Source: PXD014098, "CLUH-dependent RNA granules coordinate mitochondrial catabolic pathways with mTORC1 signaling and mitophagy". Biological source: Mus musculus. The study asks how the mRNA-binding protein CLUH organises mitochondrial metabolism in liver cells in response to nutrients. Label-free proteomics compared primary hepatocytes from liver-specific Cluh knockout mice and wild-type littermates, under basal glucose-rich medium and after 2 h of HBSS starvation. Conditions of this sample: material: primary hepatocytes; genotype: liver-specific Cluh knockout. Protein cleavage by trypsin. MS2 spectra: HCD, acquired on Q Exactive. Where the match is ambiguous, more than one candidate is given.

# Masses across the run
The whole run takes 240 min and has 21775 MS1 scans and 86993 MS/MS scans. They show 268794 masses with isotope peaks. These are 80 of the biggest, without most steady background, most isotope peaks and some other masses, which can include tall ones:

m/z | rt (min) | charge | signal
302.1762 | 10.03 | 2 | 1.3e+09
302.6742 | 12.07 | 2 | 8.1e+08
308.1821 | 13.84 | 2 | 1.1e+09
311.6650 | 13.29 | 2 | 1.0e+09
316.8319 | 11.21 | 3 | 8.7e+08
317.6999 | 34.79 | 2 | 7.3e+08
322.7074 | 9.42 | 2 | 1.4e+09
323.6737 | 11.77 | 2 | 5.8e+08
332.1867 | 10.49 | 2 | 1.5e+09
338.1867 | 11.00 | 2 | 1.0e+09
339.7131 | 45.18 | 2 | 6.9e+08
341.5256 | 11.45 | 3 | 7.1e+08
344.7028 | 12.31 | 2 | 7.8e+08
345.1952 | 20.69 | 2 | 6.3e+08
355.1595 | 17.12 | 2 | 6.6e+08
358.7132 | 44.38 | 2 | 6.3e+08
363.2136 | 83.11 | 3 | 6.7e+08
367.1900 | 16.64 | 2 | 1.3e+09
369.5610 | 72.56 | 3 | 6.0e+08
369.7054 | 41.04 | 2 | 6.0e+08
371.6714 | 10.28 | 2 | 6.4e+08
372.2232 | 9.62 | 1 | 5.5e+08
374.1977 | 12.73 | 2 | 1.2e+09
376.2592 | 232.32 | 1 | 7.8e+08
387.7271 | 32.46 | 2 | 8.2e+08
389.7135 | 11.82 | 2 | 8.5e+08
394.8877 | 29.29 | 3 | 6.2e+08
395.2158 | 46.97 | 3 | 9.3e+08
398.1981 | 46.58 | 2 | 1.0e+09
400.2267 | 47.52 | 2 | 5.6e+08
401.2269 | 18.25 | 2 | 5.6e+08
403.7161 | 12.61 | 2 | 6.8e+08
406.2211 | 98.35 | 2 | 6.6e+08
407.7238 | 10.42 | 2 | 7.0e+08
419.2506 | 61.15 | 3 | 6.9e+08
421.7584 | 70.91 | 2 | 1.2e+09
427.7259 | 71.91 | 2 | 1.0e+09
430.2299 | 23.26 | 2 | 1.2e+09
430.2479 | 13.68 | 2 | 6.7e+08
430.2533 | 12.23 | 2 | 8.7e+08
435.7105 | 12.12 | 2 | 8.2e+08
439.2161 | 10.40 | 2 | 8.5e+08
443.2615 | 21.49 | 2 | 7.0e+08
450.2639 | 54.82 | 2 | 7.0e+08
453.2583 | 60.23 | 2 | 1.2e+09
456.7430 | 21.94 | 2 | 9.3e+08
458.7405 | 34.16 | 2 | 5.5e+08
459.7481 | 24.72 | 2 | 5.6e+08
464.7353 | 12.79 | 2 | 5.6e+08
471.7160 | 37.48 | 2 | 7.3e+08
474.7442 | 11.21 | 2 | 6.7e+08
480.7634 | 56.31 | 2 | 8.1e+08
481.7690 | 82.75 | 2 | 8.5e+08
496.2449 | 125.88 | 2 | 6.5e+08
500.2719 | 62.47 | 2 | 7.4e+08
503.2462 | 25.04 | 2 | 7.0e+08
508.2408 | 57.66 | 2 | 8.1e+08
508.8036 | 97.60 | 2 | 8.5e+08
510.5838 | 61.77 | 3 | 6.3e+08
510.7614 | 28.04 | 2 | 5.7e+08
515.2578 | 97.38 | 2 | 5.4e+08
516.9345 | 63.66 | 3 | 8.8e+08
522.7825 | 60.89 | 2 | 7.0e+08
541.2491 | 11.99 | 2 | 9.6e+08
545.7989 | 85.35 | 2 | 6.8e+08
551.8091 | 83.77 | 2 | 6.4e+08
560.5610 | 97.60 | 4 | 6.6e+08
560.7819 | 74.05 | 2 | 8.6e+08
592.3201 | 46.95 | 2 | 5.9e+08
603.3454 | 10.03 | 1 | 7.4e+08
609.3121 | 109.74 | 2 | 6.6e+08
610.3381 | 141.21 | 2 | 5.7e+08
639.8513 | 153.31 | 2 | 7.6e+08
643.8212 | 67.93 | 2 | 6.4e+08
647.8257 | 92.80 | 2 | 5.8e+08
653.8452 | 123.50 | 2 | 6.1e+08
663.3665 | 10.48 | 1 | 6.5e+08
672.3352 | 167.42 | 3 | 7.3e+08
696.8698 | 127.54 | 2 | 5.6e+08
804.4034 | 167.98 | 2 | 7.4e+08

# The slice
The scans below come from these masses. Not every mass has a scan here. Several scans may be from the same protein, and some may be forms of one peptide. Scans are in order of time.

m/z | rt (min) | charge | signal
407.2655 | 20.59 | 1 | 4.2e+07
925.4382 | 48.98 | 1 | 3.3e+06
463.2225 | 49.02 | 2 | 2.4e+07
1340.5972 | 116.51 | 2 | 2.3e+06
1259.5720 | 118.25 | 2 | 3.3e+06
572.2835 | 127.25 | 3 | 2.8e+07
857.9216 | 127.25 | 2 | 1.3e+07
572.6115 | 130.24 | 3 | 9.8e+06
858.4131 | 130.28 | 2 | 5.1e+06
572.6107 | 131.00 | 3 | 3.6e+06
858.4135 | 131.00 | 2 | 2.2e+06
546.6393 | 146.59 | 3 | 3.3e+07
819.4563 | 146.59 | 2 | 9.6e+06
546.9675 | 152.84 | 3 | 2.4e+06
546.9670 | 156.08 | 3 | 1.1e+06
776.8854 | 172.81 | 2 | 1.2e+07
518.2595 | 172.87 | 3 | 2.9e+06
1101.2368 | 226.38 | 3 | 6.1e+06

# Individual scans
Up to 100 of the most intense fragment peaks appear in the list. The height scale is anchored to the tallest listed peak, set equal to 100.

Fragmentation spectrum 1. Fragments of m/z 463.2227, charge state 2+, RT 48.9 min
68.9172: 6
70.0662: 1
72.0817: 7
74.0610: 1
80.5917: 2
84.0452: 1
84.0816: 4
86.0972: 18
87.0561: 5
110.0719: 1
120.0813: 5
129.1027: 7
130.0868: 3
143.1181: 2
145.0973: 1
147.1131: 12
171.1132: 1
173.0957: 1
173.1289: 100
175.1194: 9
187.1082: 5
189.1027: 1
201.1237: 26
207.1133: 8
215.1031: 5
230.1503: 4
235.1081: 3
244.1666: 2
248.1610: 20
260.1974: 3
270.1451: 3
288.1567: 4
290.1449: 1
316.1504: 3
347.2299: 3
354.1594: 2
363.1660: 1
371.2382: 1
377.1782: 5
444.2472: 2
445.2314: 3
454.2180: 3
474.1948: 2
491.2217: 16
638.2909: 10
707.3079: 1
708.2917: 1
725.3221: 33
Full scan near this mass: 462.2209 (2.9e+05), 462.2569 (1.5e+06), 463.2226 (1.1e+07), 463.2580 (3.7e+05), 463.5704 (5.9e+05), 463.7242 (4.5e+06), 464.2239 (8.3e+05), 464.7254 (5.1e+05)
Leading candidate: SLSFNSDR (very strong)
Annotation: a(2) 173.1289; y(6) 725.3221; b(2) 201.1237; imm L/I 86.0972; y(4) 491.2217; y(5) 638.2909; y(1) 175.1194; int. SF-CO 207.1133; imm N 87.0561; y(3) 377.1782; imm F 120.0813; b(3) 288.1567; int. SF 235.1081; b(3)-H2O 270.1451; parent-H2O 2+ 454.2180; y(6)-H2O 2+ 354.1594; y(4)-NH3 474.1948; y(2) 290.1449; y(6) 2+ 363.1660; y(6)-H2O 707.3079; y(6)-NH3 708.2917

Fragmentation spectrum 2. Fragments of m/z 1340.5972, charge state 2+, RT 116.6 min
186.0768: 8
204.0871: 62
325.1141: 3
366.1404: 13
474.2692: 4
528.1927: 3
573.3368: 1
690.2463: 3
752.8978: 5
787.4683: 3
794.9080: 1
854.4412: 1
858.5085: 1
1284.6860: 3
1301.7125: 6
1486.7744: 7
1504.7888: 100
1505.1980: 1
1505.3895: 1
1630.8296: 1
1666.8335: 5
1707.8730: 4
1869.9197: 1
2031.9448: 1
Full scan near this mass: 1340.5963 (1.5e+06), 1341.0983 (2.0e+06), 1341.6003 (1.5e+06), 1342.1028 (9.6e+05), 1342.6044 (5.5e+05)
Leading candidate: EN[Glycan:HexNAc2Hex6]VTATLVELGR (strong)
Annotation: Y1 1504.7888; HexNAc 204.0871; HexHexNAc 366.1404; HexNAc-H2O 186.0768; Y0 1301.7125; Y1 2+ 752.8978; Y2 1707.8730; y(4) 474.2692; Hex2HexNAc 528.1927; y(7) 787.4683; Y3 1869.9197; y(8) 858.5085; Y2 2+ 854.4412; Y4 2031.9448; y(5) 573.3368

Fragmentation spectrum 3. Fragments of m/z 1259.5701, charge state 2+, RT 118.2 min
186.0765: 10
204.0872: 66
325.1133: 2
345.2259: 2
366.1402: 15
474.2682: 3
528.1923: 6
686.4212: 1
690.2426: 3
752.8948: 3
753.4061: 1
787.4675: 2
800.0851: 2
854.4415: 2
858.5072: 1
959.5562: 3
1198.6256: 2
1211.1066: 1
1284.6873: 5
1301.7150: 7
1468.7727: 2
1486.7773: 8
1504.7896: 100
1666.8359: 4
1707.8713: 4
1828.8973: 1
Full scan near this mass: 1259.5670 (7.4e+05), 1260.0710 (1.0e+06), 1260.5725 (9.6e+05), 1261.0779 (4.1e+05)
Leading candidate: EN[Glycan:HexNAc2Hex5]VTATLVELGR (strong)
Annotation: Y1 1504.7896; HexNAc 204.0872; HexHexNAc 366.1402; HexNAc-H2O 186.0765; Y0 1301.7150; Hex2HexNAc 528.1923; Y2 1707.8713; Y1 2+ 752.8948; y(4) 474.2682; y(9) 959.5562; y(3) 345.2259; Y2 2+ 854.4415; y(7) 787.4675; y(8) 858.5072; y(6) 686.4212

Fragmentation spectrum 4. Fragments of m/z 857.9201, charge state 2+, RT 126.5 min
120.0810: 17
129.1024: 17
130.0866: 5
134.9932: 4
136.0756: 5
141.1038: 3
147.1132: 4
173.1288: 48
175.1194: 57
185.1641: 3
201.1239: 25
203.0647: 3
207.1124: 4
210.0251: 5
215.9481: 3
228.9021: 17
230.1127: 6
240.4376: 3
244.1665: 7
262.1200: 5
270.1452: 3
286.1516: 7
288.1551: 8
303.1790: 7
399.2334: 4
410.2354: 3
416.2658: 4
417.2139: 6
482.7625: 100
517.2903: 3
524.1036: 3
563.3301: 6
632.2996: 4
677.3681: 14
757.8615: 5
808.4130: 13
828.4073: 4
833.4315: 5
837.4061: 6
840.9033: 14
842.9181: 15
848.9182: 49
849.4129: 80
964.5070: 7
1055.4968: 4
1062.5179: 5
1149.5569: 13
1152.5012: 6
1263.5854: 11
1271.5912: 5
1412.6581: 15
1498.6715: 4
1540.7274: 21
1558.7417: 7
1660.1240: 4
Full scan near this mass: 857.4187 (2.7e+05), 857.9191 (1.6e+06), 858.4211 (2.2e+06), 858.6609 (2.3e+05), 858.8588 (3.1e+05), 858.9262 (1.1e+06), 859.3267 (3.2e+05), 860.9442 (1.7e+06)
Compared with scan 1, the neutral mass is about 789.39 Da heavier. Shared peaks include that scan's b(2), b(3) and y(1). Moved by the same mass, divided by the ion's charge: scan 1's y(6) 2+ to 757.8615 (y(12) 2+ here).
Leading candidate: SLSFNSDRMNFLQR (very strong)
Annotation: y(7) 2+ 482.7625; parent-NH3 2+ 849.4129; y(1) 175.1194; parent-H2O 2+ 848.9182; a(2) 173.1288; b(2) 201.1239; b(13) 1540.7274; imm F 120.0810; b(12) 1412.6581; y(5) 677.3681; y(9)-NH3 1149.5569; y(6) 808.4130; y(10)-NH3 1263.5854; b(3) 288.1551; y(2)-NH3 286.1516; y(7) 964.5070; y(2) 303.1790; b(10) 1152.5012; b(4)-H2O 417.2139; y(4) 563.3301; int. FN 262.1200; y(12) 2+ 757.8615; y(8)-NH3 1062.5179; y(10)-NH3 2+ 632.2996; y(3) 416.2658; y(3)-NH3 399.2334; b(3)-H2O 270.1452; int. SD 203.0647

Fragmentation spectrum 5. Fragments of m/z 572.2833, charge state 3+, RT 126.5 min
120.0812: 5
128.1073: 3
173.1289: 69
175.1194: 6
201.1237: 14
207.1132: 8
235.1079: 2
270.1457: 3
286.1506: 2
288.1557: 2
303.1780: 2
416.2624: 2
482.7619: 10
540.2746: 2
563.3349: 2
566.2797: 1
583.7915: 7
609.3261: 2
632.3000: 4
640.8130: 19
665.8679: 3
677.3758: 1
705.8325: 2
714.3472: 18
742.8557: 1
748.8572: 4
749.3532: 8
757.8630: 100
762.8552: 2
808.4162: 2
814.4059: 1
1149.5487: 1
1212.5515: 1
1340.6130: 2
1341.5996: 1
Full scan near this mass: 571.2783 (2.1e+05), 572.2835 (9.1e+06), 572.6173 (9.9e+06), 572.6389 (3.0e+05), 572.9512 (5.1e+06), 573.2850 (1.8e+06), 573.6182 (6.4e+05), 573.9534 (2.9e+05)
The same neutral mass as scan 4, at another charge and at about the same time. The peaks in common include that scan's y(1), y(2), y(3), y(4), y(5), y(6), y(7) 2+ and y(12) 2+.
Leading candidate: SLSFNSDRMNFLQR (very strong)
Annotation: y(12) 2+ 757.8630; a(2) 173.1289; y(10) 2+ 640.8130; y(11) 2+ 714.3472; b(2) 201.1237; y(7) 2+ 482.7619; int. SF-CO 207.1132; y(12)-NH3 2+ 749.3532; y(9) 2+ 583.7915; y(1) 175.1194; imm F 120.0812; y(12)-H2O 2+ 748.8572; y(10)-NH3 2+ 632.3000; b(3)-H2O 270.1457; b(3) 288.1557; y(3) 416.2624; y(2) 303.1780; int. SF 235.1079; y(4) 563.3349; y(2)-NH3 286.1506; y(6) 808.4162; y(11)-NH3 2+ 705.8325; y(8) 2+ 540.2746; y(13) 2+ 814.4059; y(5) 677.3758; y(9)-NH3 1149.5487; parent-H2O 3+ 566.2797

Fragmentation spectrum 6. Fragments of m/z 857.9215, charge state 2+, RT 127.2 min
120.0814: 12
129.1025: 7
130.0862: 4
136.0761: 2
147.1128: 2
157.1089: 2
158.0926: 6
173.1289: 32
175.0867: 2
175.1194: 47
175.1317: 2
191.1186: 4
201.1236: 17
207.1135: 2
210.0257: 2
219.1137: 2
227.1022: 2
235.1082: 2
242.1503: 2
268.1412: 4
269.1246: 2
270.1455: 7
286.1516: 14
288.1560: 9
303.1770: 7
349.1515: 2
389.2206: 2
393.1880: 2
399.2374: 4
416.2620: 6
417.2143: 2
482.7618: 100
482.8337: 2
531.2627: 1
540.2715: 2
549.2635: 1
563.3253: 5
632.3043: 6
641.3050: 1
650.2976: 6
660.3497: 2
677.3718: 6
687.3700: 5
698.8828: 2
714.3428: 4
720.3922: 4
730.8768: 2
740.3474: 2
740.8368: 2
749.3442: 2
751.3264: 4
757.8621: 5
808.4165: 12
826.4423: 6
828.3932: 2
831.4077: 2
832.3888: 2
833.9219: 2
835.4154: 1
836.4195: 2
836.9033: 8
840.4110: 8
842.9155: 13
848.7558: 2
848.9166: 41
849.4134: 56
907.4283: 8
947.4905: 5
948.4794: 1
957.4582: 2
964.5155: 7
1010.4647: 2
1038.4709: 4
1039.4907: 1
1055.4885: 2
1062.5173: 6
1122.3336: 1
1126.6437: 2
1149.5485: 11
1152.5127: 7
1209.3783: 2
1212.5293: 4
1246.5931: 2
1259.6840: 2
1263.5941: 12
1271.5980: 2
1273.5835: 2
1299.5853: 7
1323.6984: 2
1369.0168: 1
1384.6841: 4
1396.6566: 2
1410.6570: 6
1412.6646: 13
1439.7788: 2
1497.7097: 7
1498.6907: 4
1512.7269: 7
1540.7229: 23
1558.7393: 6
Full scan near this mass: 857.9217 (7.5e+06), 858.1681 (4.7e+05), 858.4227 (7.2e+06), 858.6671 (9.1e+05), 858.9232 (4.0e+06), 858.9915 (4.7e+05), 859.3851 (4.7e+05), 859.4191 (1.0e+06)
Same neutral mass as scan 5, at another charge. Recurring here: that scan's y(3), y(4), y(5), y(6), y(7) 2+, y(8) 2+, y(11) 2+ and y(12) 2+.
Leading candidate: SLSFNSDRMNFLQR (very strong)
Annotation: y(7) 2+ 482.7618; parent-NH3 2+ 849.4134; y(1) 175.1194; parent-H2O 2+ 848.9166; a(2) 173.1289; b(13) 1540.7229; b(2) 201.1236; y(2)-NH3 286.1516; b(12) 1412.6646; y(10)-NH3 1263.5941; imm F 120.0814; y(6) 808.4165; y(9)-NH3 1149.5485; b(3) 288.1560; b(8) 907.4283; b(11) 1299.5853; b(10) 1152.5127; y(2) 303.1770; a(13) 1512.7269; y(7) 964.5155; b(3)-H2O 270.1455; y(5) 677.3718; b(11) 2+ 650.2976; y(11)-NH3 1410.6570; y(3) 416.2620; y(10)-NH3 2+ 632.3043; y(8)-NH3 1062.5173; y(1)-NH3 158.0926; y(4) 563.3253; y(12) 2+ 757.8621; y(7)-NH3 947.4905; b(7) 751.3264; y(3)-NH3 399.2374; y(11) 2+ 714.3428; b(9) 1038.4709; int. SFN 349.1515; int. SF-CO 207.1135; int. SF 235.1082; y(1)-H2O 157.1089; int. FLQ 389.2206; y(5)-NH3 660.3497; int. LQ 242.1503; y(12)-NH3 2+ 749.3442; b(4)-H2O 417.2143; y(8) 2+ 540.2715; b(5) 549.2635

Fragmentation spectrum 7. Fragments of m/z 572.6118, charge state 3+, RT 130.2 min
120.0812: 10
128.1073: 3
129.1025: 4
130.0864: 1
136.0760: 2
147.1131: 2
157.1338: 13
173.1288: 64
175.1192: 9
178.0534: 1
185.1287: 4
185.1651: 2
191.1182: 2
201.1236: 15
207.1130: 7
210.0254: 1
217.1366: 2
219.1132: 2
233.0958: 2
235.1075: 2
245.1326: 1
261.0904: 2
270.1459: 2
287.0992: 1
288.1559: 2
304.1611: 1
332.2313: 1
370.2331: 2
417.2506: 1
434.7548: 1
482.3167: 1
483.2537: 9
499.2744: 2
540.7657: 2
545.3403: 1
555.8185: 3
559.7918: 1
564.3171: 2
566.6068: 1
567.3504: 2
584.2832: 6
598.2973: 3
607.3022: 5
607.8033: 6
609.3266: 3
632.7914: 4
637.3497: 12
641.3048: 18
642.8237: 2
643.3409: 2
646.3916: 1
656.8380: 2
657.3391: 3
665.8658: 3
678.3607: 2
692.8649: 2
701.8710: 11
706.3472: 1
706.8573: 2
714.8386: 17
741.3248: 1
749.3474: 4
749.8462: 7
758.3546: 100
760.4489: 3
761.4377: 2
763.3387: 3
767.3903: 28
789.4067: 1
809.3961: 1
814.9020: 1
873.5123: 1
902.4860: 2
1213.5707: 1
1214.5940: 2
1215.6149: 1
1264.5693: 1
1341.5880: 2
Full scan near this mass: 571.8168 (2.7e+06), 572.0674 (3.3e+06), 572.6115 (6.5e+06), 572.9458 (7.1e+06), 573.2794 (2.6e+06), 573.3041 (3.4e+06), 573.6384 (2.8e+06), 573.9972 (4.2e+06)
Against scan 6, the neutral mass is about 0.99 Da heavier. Recurring here: scan 6's b(2), b(3) and y(1). Moved by the same mass: scan 6's y(2) to 304.1611, y(3) to 417.2506, y(4) to 564.3171, y(5) to 678.3607, y(6) to 809.3961.
Leading candidate: SLSFNSDRMNFLQ[Deamidated]R (very strong)
Annotation: y(12) 2+ 758.3546; a(2) 173.1288; y(10) 2+ 641.3048; y(11) 2+ 714.8386; b(2) 201.1236; imm F 120.0812; y(7) 2+ 483.2537; y(1) 175.1192; int. SF-CO 207.1130; y(12)-NH3 2+ 749.8462; y(9) 2+ 584.2832; y(12)-H2O 2+ 749.3474; y(10)-NH3 2+ 632.7914; b(3) 288.1559; b(3)-H2O 270.1459; int. SF 235.1075; y(8) 2+ 540.7657; y(4) 564.3171; y(5) 678.3607; y(13) 2+ 814.9020; y(6) 809.3961; parent-H2O 3+ 566.6068; y(3) 417.2506; y(2) 304.1611; y(10)-NH3 1264.5693

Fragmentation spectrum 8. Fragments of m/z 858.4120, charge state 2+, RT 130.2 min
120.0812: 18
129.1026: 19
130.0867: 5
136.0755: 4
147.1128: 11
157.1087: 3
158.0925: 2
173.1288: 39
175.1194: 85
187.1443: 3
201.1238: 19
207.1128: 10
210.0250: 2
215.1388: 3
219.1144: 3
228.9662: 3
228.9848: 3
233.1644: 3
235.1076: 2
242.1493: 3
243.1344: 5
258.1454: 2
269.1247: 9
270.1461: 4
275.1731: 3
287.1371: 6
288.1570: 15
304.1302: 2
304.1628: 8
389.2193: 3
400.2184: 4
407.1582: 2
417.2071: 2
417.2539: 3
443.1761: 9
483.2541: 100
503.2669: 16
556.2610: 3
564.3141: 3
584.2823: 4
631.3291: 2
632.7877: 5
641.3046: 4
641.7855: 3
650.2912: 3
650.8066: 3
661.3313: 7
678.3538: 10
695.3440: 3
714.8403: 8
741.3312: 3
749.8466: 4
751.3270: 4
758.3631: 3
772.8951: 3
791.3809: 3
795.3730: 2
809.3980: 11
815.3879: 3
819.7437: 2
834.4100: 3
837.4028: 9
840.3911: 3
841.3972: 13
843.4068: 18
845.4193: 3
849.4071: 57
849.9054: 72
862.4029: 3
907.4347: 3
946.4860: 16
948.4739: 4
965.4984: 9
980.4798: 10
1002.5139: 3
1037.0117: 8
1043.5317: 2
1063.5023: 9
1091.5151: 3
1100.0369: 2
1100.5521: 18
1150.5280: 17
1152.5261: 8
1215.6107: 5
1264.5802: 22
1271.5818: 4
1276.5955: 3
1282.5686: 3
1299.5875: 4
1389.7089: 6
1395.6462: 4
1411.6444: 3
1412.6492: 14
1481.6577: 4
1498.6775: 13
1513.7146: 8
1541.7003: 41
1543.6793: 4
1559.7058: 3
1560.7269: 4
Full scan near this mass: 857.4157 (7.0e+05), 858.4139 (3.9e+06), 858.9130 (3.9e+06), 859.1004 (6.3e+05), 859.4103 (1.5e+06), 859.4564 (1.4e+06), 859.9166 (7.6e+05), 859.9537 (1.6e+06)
Same neutral mass as scan 7, in a different charge state and at about the same time. The peaks in common include that scan's y(4), y(5), y(6), y(7) 2+, y(9) 2+, y(10) 2+, y(11) 2+ and y(12) 2+.
Leading candidate: SLSFNSDRMNFLQ[Deamidated]R (very strong)
Annotation: y(7) 2+ 483.2541; y(1) 175.1194; parent-NH3 2+ 849.9054; parent-H2O 2+ 849.4071; b(13) 1541.7003; a(2) 173.1288; y(10)-NH3 1264.5802; b(2) 201.1238; imm F 120.0812; y(9)-NH3 1150.5280; b(3) 288.1570; b(12) 1412.6492; y(12)-NH3 1498.6775; y(6) 809.3980; y(5) 678.3538; int. SF-CO 207.1128; y(7) 965.4984; y(8)-NH3 1063.5023; b(10) 1152.5261; y(2) 304.1628; a(13) 1513.7146; y(11) 2+ 714.8403; y(5)-NH3 661.3313; y(2)-NH3 287.1371; int. LQ[Deamidated] 243.1344; y(10)-NH3 2+ 632.7877; b(11) 1299.5875; y(12)-NH3 2+ 749.8466; b(3)-H2O 270.1461; y(7)-NH3 948.4739; a(11) 1271.5818; b(7) 751.3270; y(10) 2+ 641.3046; y(9) 2+ 584.2823; y(3)-NH3 400.2184; b(12)-NH3 1395.6462; y(11)-NH3 1411.6444; int. LQ[Deamidated]-CO 215.1388; y(12) 2+ 758.3631; b(8) 907.4347; b(11)-NH3 2+ 641.7855; b(11) 2+ 650.2912; y(1)-H2O 157.1087; y(4) 564.3141; b(11)-NH3 1282.5686; y(3) 417.2539; int. SF 235.1076; y(1)-NH3 158.0925; b(4)-H2O 417.2071

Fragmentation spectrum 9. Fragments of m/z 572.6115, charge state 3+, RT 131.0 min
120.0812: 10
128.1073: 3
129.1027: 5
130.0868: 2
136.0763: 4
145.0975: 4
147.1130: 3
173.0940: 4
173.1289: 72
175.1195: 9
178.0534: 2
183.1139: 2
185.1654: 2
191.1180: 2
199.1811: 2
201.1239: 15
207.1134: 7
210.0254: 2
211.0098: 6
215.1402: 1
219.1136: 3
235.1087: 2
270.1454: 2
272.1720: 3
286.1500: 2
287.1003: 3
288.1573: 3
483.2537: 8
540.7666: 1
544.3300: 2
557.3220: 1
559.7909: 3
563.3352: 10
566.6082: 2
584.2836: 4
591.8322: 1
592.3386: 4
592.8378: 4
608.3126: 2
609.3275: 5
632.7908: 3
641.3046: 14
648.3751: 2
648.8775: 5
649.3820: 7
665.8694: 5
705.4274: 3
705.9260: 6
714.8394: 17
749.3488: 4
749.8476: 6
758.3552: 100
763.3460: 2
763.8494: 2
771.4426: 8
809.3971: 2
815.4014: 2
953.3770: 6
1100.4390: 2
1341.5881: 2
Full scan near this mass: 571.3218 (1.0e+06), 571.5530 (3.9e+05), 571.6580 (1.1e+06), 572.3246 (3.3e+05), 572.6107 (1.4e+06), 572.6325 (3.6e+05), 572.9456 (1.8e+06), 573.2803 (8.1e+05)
Same precursor as scan 7. A modification may sit on another residue here, which would move the fragments between the two sites. Recurring here: scan 7's y(1), y(6), y(7) 2+, y(8) 2+, y(9) 2+, y(10) 2+, y(11) 2+ and y(12) 2+.
Leading candidate: SLSFNSDRMN[Deamidated]FLQR (strong)
Annotation: y(12) 2+ 758.3552; a(2) 173.1289; y(11) 2+ 714.8394; b(2) 201.1239; y(10) 2+ 641.3046; imm F 120.0812; y(4) 563.3352; y(1) 175.1195; y(7) 2+ 483.2537; int. SF-CO 207.1134; y(12)-NH3 2+ 749.8476; y(9) 2+ 584.2836; y(12)-H2O 2+ 749.3488; y(10)-NH3 2+ 632.7908; b(3) 288.1573; b(3)-H2O 270.1454; parent-H2O 3+ 566.6082; y(6) 809.3971; int. SF 235.1087; b(2)-H2O 183.1139; y(2)-NH3 286.1500; y(8) 2+ 540.7666

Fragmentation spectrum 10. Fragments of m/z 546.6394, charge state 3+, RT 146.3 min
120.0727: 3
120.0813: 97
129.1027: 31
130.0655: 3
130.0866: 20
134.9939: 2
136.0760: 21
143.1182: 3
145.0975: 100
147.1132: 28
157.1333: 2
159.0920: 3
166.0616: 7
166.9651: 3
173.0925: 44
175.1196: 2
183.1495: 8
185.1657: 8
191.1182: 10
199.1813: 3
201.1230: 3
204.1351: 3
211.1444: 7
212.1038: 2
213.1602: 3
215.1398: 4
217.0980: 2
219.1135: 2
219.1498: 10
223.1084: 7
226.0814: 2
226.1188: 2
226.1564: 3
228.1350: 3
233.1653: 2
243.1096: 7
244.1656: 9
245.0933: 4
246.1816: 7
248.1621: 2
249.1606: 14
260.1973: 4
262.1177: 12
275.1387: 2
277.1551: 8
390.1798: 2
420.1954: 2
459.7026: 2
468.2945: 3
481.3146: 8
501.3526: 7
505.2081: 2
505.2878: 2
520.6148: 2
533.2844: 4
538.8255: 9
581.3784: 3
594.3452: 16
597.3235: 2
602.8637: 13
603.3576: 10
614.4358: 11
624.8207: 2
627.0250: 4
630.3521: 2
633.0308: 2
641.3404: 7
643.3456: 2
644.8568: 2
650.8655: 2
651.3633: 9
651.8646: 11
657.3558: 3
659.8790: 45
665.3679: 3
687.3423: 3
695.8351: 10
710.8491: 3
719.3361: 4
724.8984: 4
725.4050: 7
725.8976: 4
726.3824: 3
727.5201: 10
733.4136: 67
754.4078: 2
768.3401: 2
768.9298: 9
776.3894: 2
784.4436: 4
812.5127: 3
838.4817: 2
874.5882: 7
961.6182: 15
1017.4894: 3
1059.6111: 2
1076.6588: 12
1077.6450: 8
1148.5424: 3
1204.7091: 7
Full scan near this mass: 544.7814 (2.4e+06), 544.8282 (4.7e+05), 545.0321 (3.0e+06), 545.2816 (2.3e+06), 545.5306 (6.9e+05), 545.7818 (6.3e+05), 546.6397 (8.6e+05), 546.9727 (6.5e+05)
Leading candidate: TAFNQDSFLLRVVK (very strong)
Annotation: a(2) 145.0975; imm F 120.0813; y(12) 2+ 733.4136; y(11) 2+ 659.8790; b(2) 173.0925; y(1)-H2O 129.1027; y(1) 147.1132; y(1)-NH3 130.0866; y(10)-NH3 2+ 594.3452; y(8) 961.6182; y(10) 2+ 602.8637; y(9) 1076.6588; int. FN 262.1177; y(11)-NH3 2+ isotope 651.8646; y(5) 614.4358; y(6) 727.5201; int. AF-CO 191.1182; y(9) 2+ 538.8255; y(13) 2+ 768.9298; y(11)-NH3 2+ 651.3633; y(8) 2+ 481.3146; int. NQ 243.1096; y(4) 501.3526; y(10) 1204.7091; y(7) 874.5882; y(2) 246.1816; y(12)-NH3 2+ isotope 725.4050; y(12)-NH3 2+ 724.8984; int. FNQD 505.2081; int. FNQ 390.1798; int. AF 219.1135

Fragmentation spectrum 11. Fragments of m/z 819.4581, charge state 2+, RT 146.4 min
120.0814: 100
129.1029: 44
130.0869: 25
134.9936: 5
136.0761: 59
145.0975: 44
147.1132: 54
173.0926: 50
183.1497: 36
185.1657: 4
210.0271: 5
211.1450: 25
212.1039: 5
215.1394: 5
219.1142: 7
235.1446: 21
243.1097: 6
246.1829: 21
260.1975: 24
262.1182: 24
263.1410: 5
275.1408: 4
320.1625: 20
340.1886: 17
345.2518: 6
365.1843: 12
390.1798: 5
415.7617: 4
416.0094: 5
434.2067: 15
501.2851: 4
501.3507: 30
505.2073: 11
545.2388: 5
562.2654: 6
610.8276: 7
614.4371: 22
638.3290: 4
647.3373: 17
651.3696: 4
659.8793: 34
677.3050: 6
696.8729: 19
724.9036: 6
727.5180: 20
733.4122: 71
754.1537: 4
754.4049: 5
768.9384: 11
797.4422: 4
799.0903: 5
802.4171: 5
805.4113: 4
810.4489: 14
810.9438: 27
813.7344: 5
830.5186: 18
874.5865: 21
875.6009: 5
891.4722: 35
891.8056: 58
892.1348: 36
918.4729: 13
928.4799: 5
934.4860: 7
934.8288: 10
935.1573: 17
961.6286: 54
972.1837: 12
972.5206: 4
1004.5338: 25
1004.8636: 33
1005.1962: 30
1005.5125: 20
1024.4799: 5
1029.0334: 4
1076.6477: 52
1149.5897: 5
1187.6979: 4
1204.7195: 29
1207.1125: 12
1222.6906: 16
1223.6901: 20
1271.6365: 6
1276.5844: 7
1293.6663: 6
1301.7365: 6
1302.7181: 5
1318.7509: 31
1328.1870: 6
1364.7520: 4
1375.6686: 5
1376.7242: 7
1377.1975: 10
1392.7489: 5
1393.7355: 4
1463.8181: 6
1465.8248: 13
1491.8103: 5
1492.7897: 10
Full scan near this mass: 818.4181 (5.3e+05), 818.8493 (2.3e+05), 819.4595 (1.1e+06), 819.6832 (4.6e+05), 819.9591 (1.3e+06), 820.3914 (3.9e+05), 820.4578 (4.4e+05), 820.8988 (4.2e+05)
Same neutral mass as scan 10, in a different charge state and at about the same time. Recurring here: that scan's y(6), y(7), y(8), y(9), y(10), y(11) 2+, y(12) 2+ and y(13) 2+.
Leading candidate: TAFNQDSFLLRVVK (very strong)
Annotation: imm F 120.0814; y(12) 2+ 733.4122; y(8) 961.6286; y(1) 147.1132; y(9) 1076.6477; b(2) 173.0926; a(2) 145.0975; y(1)-H2O 129.1029; y(11) 2+ 659.8793; y(11) 1318.7509; y(4) 501.3507; y(10) 1204.7195; parent-NH3 2+ 810.9438; y(1)-NH3 130.0869; int. FN 262.1182; y(5) 614.4371; y(2) 246.1829; y(7) 874.5865; y(6) 727.5180; b(3) 320.1625; b(12) 2+ 696.8729; b(11) 2+ 647.3373; b(4) 434.2067; parent-H2O 2+ 810.4489; y(12) 1465.8248; y(13) 2+ 768.9384; int. FNQD 505.2073; int. AF 219.1142; int. NQ 243.1097; b(6) 677.3050; b(5) 562.2654; y(12)-NH3 2+ 724.9036; a(13) 1463.8181; y(11)-NH3 1301.7365; b(11) 1293.6663; y(3) 345.2518; int. FNQ 390.1798; b(13) 1491.8103; b(12) 1392.7489; b(5)-NH3 545.2388; b(9) 1024.4799; y(10)-NH3 1187.6979; b(11)-H2O 2+ 638.3290; y(11)-NH3 2+ 651.3696

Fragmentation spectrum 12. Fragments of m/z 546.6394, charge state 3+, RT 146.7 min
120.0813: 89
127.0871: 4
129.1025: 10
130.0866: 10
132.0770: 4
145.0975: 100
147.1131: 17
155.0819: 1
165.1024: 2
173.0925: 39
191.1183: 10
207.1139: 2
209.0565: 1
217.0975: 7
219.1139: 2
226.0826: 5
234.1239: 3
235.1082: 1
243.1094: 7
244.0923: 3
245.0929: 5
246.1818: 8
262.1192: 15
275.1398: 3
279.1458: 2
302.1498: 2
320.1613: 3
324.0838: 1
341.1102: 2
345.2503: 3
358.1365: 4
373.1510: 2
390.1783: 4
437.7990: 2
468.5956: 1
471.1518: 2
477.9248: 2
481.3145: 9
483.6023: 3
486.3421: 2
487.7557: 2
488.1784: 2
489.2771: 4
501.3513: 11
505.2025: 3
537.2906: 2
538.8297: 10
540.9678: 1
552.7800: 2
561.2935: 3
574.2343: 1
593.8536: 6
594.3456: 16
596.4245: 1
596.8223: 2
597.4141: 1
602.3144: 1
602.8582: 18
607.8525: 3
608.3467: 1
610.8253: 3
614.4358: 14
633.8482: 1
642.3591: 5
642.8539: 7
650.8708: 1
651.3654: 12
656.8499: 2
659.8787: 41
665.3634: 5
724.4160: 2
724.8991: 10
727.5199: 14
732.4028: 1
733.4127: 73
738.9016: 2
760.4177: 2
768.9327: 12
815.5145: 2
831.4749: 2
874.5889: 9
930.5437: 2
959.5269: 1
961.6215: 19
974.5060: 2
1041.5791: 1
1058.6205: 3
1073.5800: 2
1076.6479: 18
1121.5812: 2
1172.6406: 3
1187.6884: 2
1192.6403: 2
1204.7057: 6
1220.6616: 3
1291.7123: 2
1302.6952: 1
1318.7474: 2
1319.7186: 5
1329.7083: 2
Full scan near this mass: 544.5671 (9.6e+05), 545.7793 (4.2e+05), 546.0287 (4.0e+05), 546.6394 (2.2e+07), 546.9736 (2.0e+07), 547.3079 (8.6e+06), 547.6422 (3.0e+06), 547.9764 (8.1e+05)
Same precursor as scan 10 and at about the same time. Recurring here: that scan's y(8) 2+, y(9), y(9) 2+, y(10), y(10) 2+, y(11) 2+, y(12) 2+ and y(13) 2+.
Leading candidate: TAFNQDSFLLRVVK (very strong)
Annotation: a(2) 145.0975; imm F 120.0813; y(12) 2+ 733.4127; y(11) 2+ 659.8787; b(2) 173.0925; y(8) 961.6215; y(9) 1076.6479; y(10) 2+ 602.8582; y(1) 147.1131; y(10)-NH3 2+ 594.3456; int. FN 262.1192; y(5) 614.4358; y(6) 727.5199; y(11)-NH3 2+ 651.3654; y(13) 2+ 768.9327; y(4) 501.3513; y(1)-NH3 130.0866; y(12)-NH3 2+ 724.8991; y(9) 2+ 538.8297; int. AF-CO 191.1183; y(1)-H2O 129.1025; y(7) 874.5889; y(8) 2+ 481.3145; y(2) 246.1818; int. NQ 243.1094; int. SF-H2O 217.0975; y(10) 1204.7057; y(10)-H2O 2+ 593.8536; int. NQD 358.1365; y(12) 3+ 489.2771; int. FNQ 390.1783; int. FNQD 505.2025; int. FN-CO 234.1239; b(3) 320.1613; int. QD 244.0923; y(3) 345.2503; y(7) 2+ 437.7990; int. AF 219.1139; b(3)-H2O 302.1498; y(10)-NH3 1187.6884; y(11) 1318.7474; y(13)-NH3 2+ 760.4177; int. SF-CO 207.1139; y(11)-H2O 2+ 650.8708; parent-NH3 3+ 540.9678; b(2)-H2O 155.0819; y(5)-NH3 597.4141; int. SF 235.1082

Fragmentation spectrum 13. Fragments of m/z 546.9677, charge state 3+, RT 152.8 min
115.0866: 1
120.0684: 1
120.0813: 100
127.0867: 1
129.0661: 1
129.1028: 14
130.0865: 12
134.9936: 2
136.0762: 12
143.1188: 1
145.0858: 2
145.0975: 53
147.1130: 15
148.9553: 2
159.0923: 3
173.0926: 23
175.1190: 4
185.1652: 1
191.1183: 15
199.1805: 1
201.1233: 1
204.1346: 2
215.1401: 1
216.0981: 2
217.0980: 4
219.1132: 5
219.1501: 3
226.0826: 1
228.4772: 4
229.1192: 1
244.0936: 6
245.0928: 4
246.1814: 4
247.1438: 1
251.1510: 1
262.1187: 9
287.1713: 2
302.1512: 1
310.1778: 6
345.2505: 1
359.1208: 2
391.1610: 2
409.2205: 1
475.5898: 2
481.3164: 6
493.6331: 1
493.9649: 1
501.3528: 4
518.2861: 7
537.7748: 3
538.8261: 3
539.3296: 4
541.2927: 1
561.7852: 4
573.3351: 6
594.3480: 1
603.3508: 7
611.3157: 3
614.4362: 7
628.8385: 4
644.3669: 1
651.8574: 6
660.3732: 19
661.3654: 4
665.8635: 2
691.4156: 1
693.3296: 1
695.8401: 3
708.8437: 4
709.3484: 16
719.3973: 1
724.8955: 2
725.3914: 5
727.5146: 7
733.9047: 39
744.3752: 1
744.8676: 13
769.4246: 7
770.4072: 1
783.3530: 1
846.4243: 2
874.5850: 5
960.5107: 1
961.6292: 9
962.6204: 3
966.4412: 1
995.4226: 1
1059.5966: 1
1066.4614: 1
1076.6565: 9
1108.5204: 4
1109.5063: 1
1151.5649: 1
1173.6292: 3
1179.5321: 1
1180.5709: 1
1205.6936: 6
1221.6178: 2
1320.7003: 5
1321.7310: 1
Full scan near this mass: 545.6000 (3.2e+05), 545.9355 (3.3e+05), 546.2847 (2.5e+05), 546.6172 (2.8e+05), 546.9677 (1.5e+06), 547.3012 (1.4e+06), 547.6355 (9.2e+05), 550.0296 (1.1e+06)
Compared with scan 11, the neutral mass is about 0.98 Da heavier. Recurring here: that scan's y(2), y(3), y(4), y(5), y(6), y(7), y(8) and y(9). Moved by the same mass, divided by the ion's charge: that scan's y(10) to 1205.6936, y(11) 2+ to 660.3732, y(12) 2+ to 733.9047, y(13) 2+ to 769.4246.
Leading candidate: TAFNQ[Deamidated]DSFLLRVVK (very strong)
Annotation: imm F 120.0813; a(2) 145.0975; y(12) 2+ 733.9047; b(2) 173.0926; y(11) 2+ 660.3732; int. AF-CO 191.1183; y(1) 147.1130; y(1)-H2O 129.1028; y(1)-NH3 130.0865; y(9) 1076.6565; y(8) 961.6292; int. FN 262.1187; y(5) 614.4362; y(10) 2+ 603.3508; y(6) 727.5146; y(13) 2+ 769.4246; y(8) 2+ 481.3164; y(10) 1205.6936; int. NQ[Deamidated] 244.0936; y(11)-NH3 2+ 651.8574; int. AF 219.1132; y(12)-NH3 2+ 725.3914; y(7) 874.5850; y(4) 501.3528; y(9) 2+ isotope 539.3296; y(2) 246.1814; y(9) 2+ 538.8261; int. NQ[Deamidated]D 359.1208; y(12)-H2O 2+ 724.8955; int. NQ[Deamidated]-CO 216.0981; int. FNQ[Deamidated] 391.1610; parent-NH3 3+ 541.2927; b(3)-H2O 302.1512; y(10)-H2O 2+ 594.3480; y(3) 345.2505

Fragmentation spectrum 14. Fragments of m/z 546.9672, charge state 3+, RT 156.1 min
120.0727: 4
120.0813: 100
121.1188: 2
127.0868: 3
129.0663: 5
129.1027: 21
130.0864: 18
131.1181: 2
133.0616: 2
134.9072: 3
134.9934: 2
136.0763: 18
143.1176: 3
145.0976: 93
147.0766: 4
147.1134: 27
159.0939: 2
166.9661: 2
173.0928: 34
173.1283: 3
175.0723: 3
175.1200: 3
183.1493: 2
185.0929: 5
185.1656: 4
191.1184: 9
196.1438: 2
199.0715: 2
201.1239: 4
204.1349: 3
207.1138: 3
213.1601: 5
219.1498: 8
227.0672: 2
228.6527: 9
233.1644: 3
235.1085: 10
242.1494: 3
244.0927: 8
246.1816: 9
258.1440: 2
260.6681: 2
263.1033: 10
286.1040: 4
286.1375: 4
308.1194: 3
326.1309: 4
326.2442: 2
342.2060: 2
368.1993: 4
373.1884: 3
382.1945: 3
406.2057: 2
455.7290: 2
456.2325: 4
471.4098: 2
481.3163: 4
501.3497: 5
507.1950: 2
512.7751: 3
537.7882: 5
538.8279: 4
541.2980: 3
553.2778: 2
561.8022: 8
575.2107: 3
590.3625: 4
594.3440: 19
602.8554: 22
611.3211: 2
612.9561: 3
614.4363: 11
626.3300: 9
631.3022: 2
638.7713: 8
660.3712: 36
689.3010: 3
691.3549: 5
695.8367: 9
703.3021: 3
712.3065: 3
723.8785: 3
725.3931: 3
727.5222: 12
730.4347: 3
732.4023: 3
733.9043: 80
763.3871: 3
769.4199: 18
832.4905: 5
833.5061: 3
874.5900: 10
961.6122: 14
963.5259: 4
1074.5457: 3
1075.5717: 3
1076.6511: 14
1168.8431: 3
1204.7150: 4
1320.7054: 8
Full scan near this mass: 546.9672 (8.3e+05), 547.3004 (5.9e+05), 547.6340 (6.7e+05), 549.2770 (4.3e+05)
The same precursor as scan 13, but 3 min later. A modification may sit on another residue here, which would move the fragments between the two sites. Shared peaks include scan 13's y(7), y(8), y(8) 2+, y(9), y(9) 2+, y(11) 2+, y(12) 2+ and y(13) 2+.
Leading candidate: TAFN[Deamidated]QDSFLLRVVK (very strong)
Annotation: imm F 120.0813; a(2) 145.0976; y(12) 2+ 733.9043; y(11) 2+ 660.3712; b(2) 173.0928; y(1) 147.1134; y(10) 2+ 602.8554; y(1)-H2O 129.1027; y(10)-NH3 2+ 594.3440; y(1)-NH3 130.0864; y(13) 2+ 769.4199; y(8) 961.6122; y(9) 1076.6511; y(6) 727.5222; y(5) 614.4363; y(7) 874.5900; int. SF 235.1085; int. FN[Deamidated] 263.1033; y(2) 246.1816; int. N[Deamidated]Q 244.0927; y(4) 501.3497; y(8) 2+ 481.3163; y(10) 1204.7150; y(9) 2+ 538.8279; y(12)-NH3 2+ 725.3931; parent-NH3 3+ 541.2980; int. SF-CO 207.1138; y(3) 2+ 173.1283

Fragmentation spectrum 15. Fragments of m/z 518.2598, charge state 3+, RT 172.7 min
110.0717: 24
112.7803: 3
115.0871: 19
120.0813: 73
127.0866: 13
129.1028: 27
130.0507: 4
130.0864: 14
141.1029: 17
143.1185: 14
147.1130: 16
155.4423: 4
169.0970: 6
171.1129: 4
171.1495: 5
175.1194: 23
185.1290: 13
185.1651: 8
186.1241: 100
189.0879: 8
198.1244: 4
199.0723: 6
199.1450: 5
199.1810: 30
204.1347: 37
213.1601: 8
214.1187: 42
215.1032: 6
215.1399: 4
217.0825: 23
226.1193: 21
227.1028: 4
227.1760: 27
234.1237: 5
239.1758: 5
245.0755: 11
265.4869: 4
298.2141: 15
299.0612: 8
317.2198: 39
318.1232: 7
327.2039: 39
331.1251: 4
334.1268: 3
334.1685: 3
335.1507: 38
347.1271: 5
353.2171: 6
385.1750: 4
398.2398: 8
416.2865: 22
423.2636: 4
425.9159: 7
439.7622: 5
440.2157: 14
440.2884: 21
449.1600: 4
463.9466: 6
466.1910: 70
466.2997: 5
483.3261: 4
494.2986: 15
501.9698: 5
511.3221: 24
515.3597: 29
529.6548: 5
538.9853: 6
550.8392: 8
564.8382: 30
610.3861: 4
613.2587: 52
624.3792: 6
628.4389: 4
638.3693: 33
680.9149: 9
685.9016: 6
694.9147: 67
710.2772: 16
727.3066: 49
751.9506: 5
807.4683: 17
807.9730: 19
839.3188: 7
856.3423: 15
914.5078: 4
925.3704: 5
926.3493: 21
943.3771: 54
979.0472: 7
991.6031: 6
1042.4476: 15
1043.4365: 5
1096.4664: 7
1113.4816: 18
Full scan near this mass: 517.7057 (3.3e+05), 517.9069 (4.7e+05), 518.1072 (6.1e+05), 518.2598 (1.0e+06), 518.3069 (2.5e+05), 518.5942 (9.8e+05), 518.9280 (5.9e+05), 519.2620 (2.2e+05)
Leading candidate: NVLLAVSENFMC[Carbamidomethyl]R (very strong)
Annotation: a(2) 186.1241; imm F 120.0813; y(3) 466.1910; y(7) 943.3771; y(4) 613.2587; y(5) 727.3066; b(2) 214.1187; b(3) 327.2039; y(2) 335.1507; int. LL-CO 199.1810; int. LL 227.1760; b(5) 511.3221; y(1) 175.1194; int. SE 217.0825; b(4) 440.2884; y(7)-NH3 926.3493; y(9) 1113.4816; y(5)-NH3 710.2772; b(5)-NH3 494.2986; y(8) 1042.4476; int. LLA 298.2141; y(6) 856.3423; int. AV-CO 143.1185; int. LA 185.1290; int. SE-CO 189.0879; int. VL 213.1601; int. VL-CO 185.1651; y(6)-NH3 839.3188; y(9)-NH3 1096.4664; y(2)-NH3 318.1232; int. SE-H2O 199.0723; y(7)-H2O 925.3704; a(5) 483.3261; b(4)-NH3 423.2636; b(6) 610.3861; y(3)-NH3 449.1600; int. SEN 331.1251; int. AV 171.1129
Apparently also in the isolation window: TRILVTHGIHFLPQVDEIVVLGK [z=5] - y(1) 147.1130; y(2) 204.1347; y(3) 317.2198; y(4) 416.2865; y(5) 515.3597; y(6) 628.4389; b(9) 991.6031

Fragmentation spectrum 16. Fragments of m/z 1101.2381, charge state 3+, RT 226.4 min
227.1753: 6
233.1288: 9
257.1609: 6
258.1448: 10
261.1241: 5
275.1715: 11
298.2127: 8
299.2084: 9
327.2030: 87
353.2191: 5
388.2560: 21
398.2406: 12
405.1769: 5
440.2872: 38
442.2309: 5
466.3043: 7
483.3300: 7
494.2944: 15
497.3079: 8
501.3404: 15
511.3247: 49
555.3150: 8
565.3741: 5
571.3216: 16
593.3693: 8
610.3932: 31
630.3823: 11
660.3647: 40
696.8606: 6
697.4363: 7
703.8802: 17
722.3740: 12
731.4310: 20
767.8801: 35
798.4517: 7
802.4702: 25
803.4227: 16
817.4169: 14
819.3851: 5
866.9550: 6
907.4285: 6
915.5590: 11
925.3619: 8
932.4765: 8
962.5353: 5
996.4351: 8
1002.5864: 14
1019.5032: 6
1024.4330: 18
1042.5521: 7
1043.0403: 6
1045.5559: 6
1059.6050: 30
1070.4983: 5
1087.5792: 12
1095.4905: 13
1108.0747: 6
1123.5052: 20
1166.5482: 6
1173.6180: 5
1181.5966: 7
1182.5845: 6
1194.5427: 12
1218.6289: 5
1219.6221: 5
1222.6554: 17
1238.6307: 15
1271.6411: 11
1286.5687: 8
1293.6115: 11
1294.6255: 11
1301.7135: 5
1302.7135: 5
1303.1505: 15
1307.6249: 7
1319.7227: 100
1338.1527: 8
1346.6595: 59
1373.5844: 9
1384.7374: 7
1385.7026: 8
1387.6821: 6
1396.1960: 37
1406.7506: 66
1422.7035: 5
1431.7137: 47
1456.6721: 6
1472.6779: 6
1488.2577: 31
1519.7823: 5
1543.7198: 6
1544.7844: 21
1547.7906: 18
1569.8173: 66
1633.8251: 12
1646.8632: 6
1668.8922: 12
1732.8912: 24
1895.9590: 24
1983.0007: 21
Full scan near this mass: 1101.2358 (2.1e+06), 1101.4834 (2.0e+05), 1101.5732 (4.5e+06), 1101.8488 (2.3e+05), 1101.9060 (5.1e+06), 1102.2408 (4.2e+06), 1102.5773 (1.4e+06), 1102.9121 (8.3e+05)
Relative to scan 15, the neutral mass is about 1748.93 Da heavier. The peaks in common include scan 15's b(3), b(4), b(5) and b(6).
Leading candidate: NVLLAVSENFMC[Carbamidomethyl]RVVYSPYGSLATEILQK (very strong)
Annotation: y(12) 1319.7227; b(3) 327.2030; y(13) 1406.7506; y(14) 1569.8173; y(23) 2+ 1346.6595; b(5) 511.3247; y(25) 2+ 1431.7137; y(12) 2+ 660.3647; b(4) 440.2872; y(24) 2+ 1396.1960; b(13) 2+ 767.8801; b(6) 610.3932; y(26) 2+ 1488.2577; y(10) 1059.6050; y(7) 802.4702; b(15) 1732.8912; b(16) 1895.9590; y(3) 388.2560; b(17) 1983.0007; y(27) 2+ 1544.7844; y(6) 731.4310; y(13) 2+ 703.8802; y(4) 501.3404; b(5)-NH3 494.2944; y(21) 2+ 1238.6307; y(22) 2+ 1303.1505; b(14) 2+ 817.4169; y(9) 1002.5864; b(10) 1087.5792; b(14) 1633.8251; y(15) 1668.8922; y(22)-NH3 2+ 1294.6255; y(8) 915.5590; y(2) 275.1715; y(5) 630.3823; y(2)-NH3 258.1448; a(3) 299.2084; int. PY-CO 233.1288; b(6)-NH3 593.3693; y(23)-NH3 2+ 1338.1527; int. LLA 298.2127; y(4)-H2O 483.3300; y(18) 2+ 1042.5521; y(20) 2+ 1181.5966; y(19) 2+ 1108.0747; y(2)-H2O 257.1609; y(24)-NH3 2+ 1387.6821; int. LL 227.1753; b(15) 2+ 866.9550; y(17) 2+ 962.5353; b(11) isotope 1219.6221; y(25)-H2O 2+ 1422.7035; b(11) 1218.6289; y(12)-H2O isotope 1302.7135; int. SPYG 405.1769; int. PY 261.1241; y(12)-H2O 1301.7135

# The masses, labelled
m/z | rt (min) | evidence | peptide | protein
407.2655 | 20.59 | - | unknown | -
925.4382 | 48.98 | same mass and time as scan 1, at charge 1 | SLSFNSDR | Ugt1a1
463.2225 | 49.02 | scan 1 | SLSFNSDR | Ugt1a1
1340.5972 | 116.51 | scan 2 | EN[Glycan:HexNAc2Hex6]VTATLVELGR | Ugt1a1
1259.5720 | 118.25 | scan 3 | EN[Glycan:HexNAc2Hex5]VTATLVELGR | Ugt1a1
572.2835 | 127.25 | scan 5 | SLSFNSDRMNFLQR | Ugt1a1
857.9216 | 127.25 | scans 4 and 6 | SLSFNSDRMNFLQR | Ugt1a1
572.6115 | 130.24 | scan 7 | SLSFNSDRMNFLQ[Deamidated]R | Ugt1a1
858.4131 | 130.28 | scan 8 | SLSFNSDRMNFLQ[Deamidated]R | Ugt1a1
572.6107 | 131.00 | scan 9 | SLSFNSDRMN[Deamidated]FLQR | Ugt1a1
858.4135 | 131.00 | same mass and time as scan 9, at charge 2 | SLSFNSDRMN[Deamidated]FLQR | Ugt1a1
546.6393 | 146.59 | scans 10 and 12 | TAFNQDSFLLRVVK | Ugt1a1
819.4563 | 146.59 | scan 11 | TAFNQDSFLLRVVK | Ugt1a1
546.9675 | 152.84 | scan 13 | TAFNQ[Deamidated]DSFLLRVVK | Ugt1a1
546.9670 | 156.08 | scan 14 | TAFN[Deamidated]QDSFLLRVVK | Ugt1a1
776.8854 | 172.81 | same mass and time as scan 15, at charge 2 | NVLLAVSENFMC[Carbamidomethyl]R | Ugt1a1
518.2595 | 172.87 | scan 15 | NVLLAVSENFMC[Carbamidomethyl]R | Ugt1a1
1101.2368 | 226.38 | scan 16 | NVLLAVSENFMC[Carbamidomethyl]RVVYSPYGSLATEILQK | Ugt1a1

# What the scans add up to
- Scans 1, 2, 3, 4, 5, 6, 7, 8, 9, 10, 11, 12, 13, 14, 15 and 16: 6 peptides of UDP-glucuronosyltransferase 1A1 (Ugt1a1, Q63886). These scans cover residues 88-113, 198-211 and 214-242 of its 535 residues.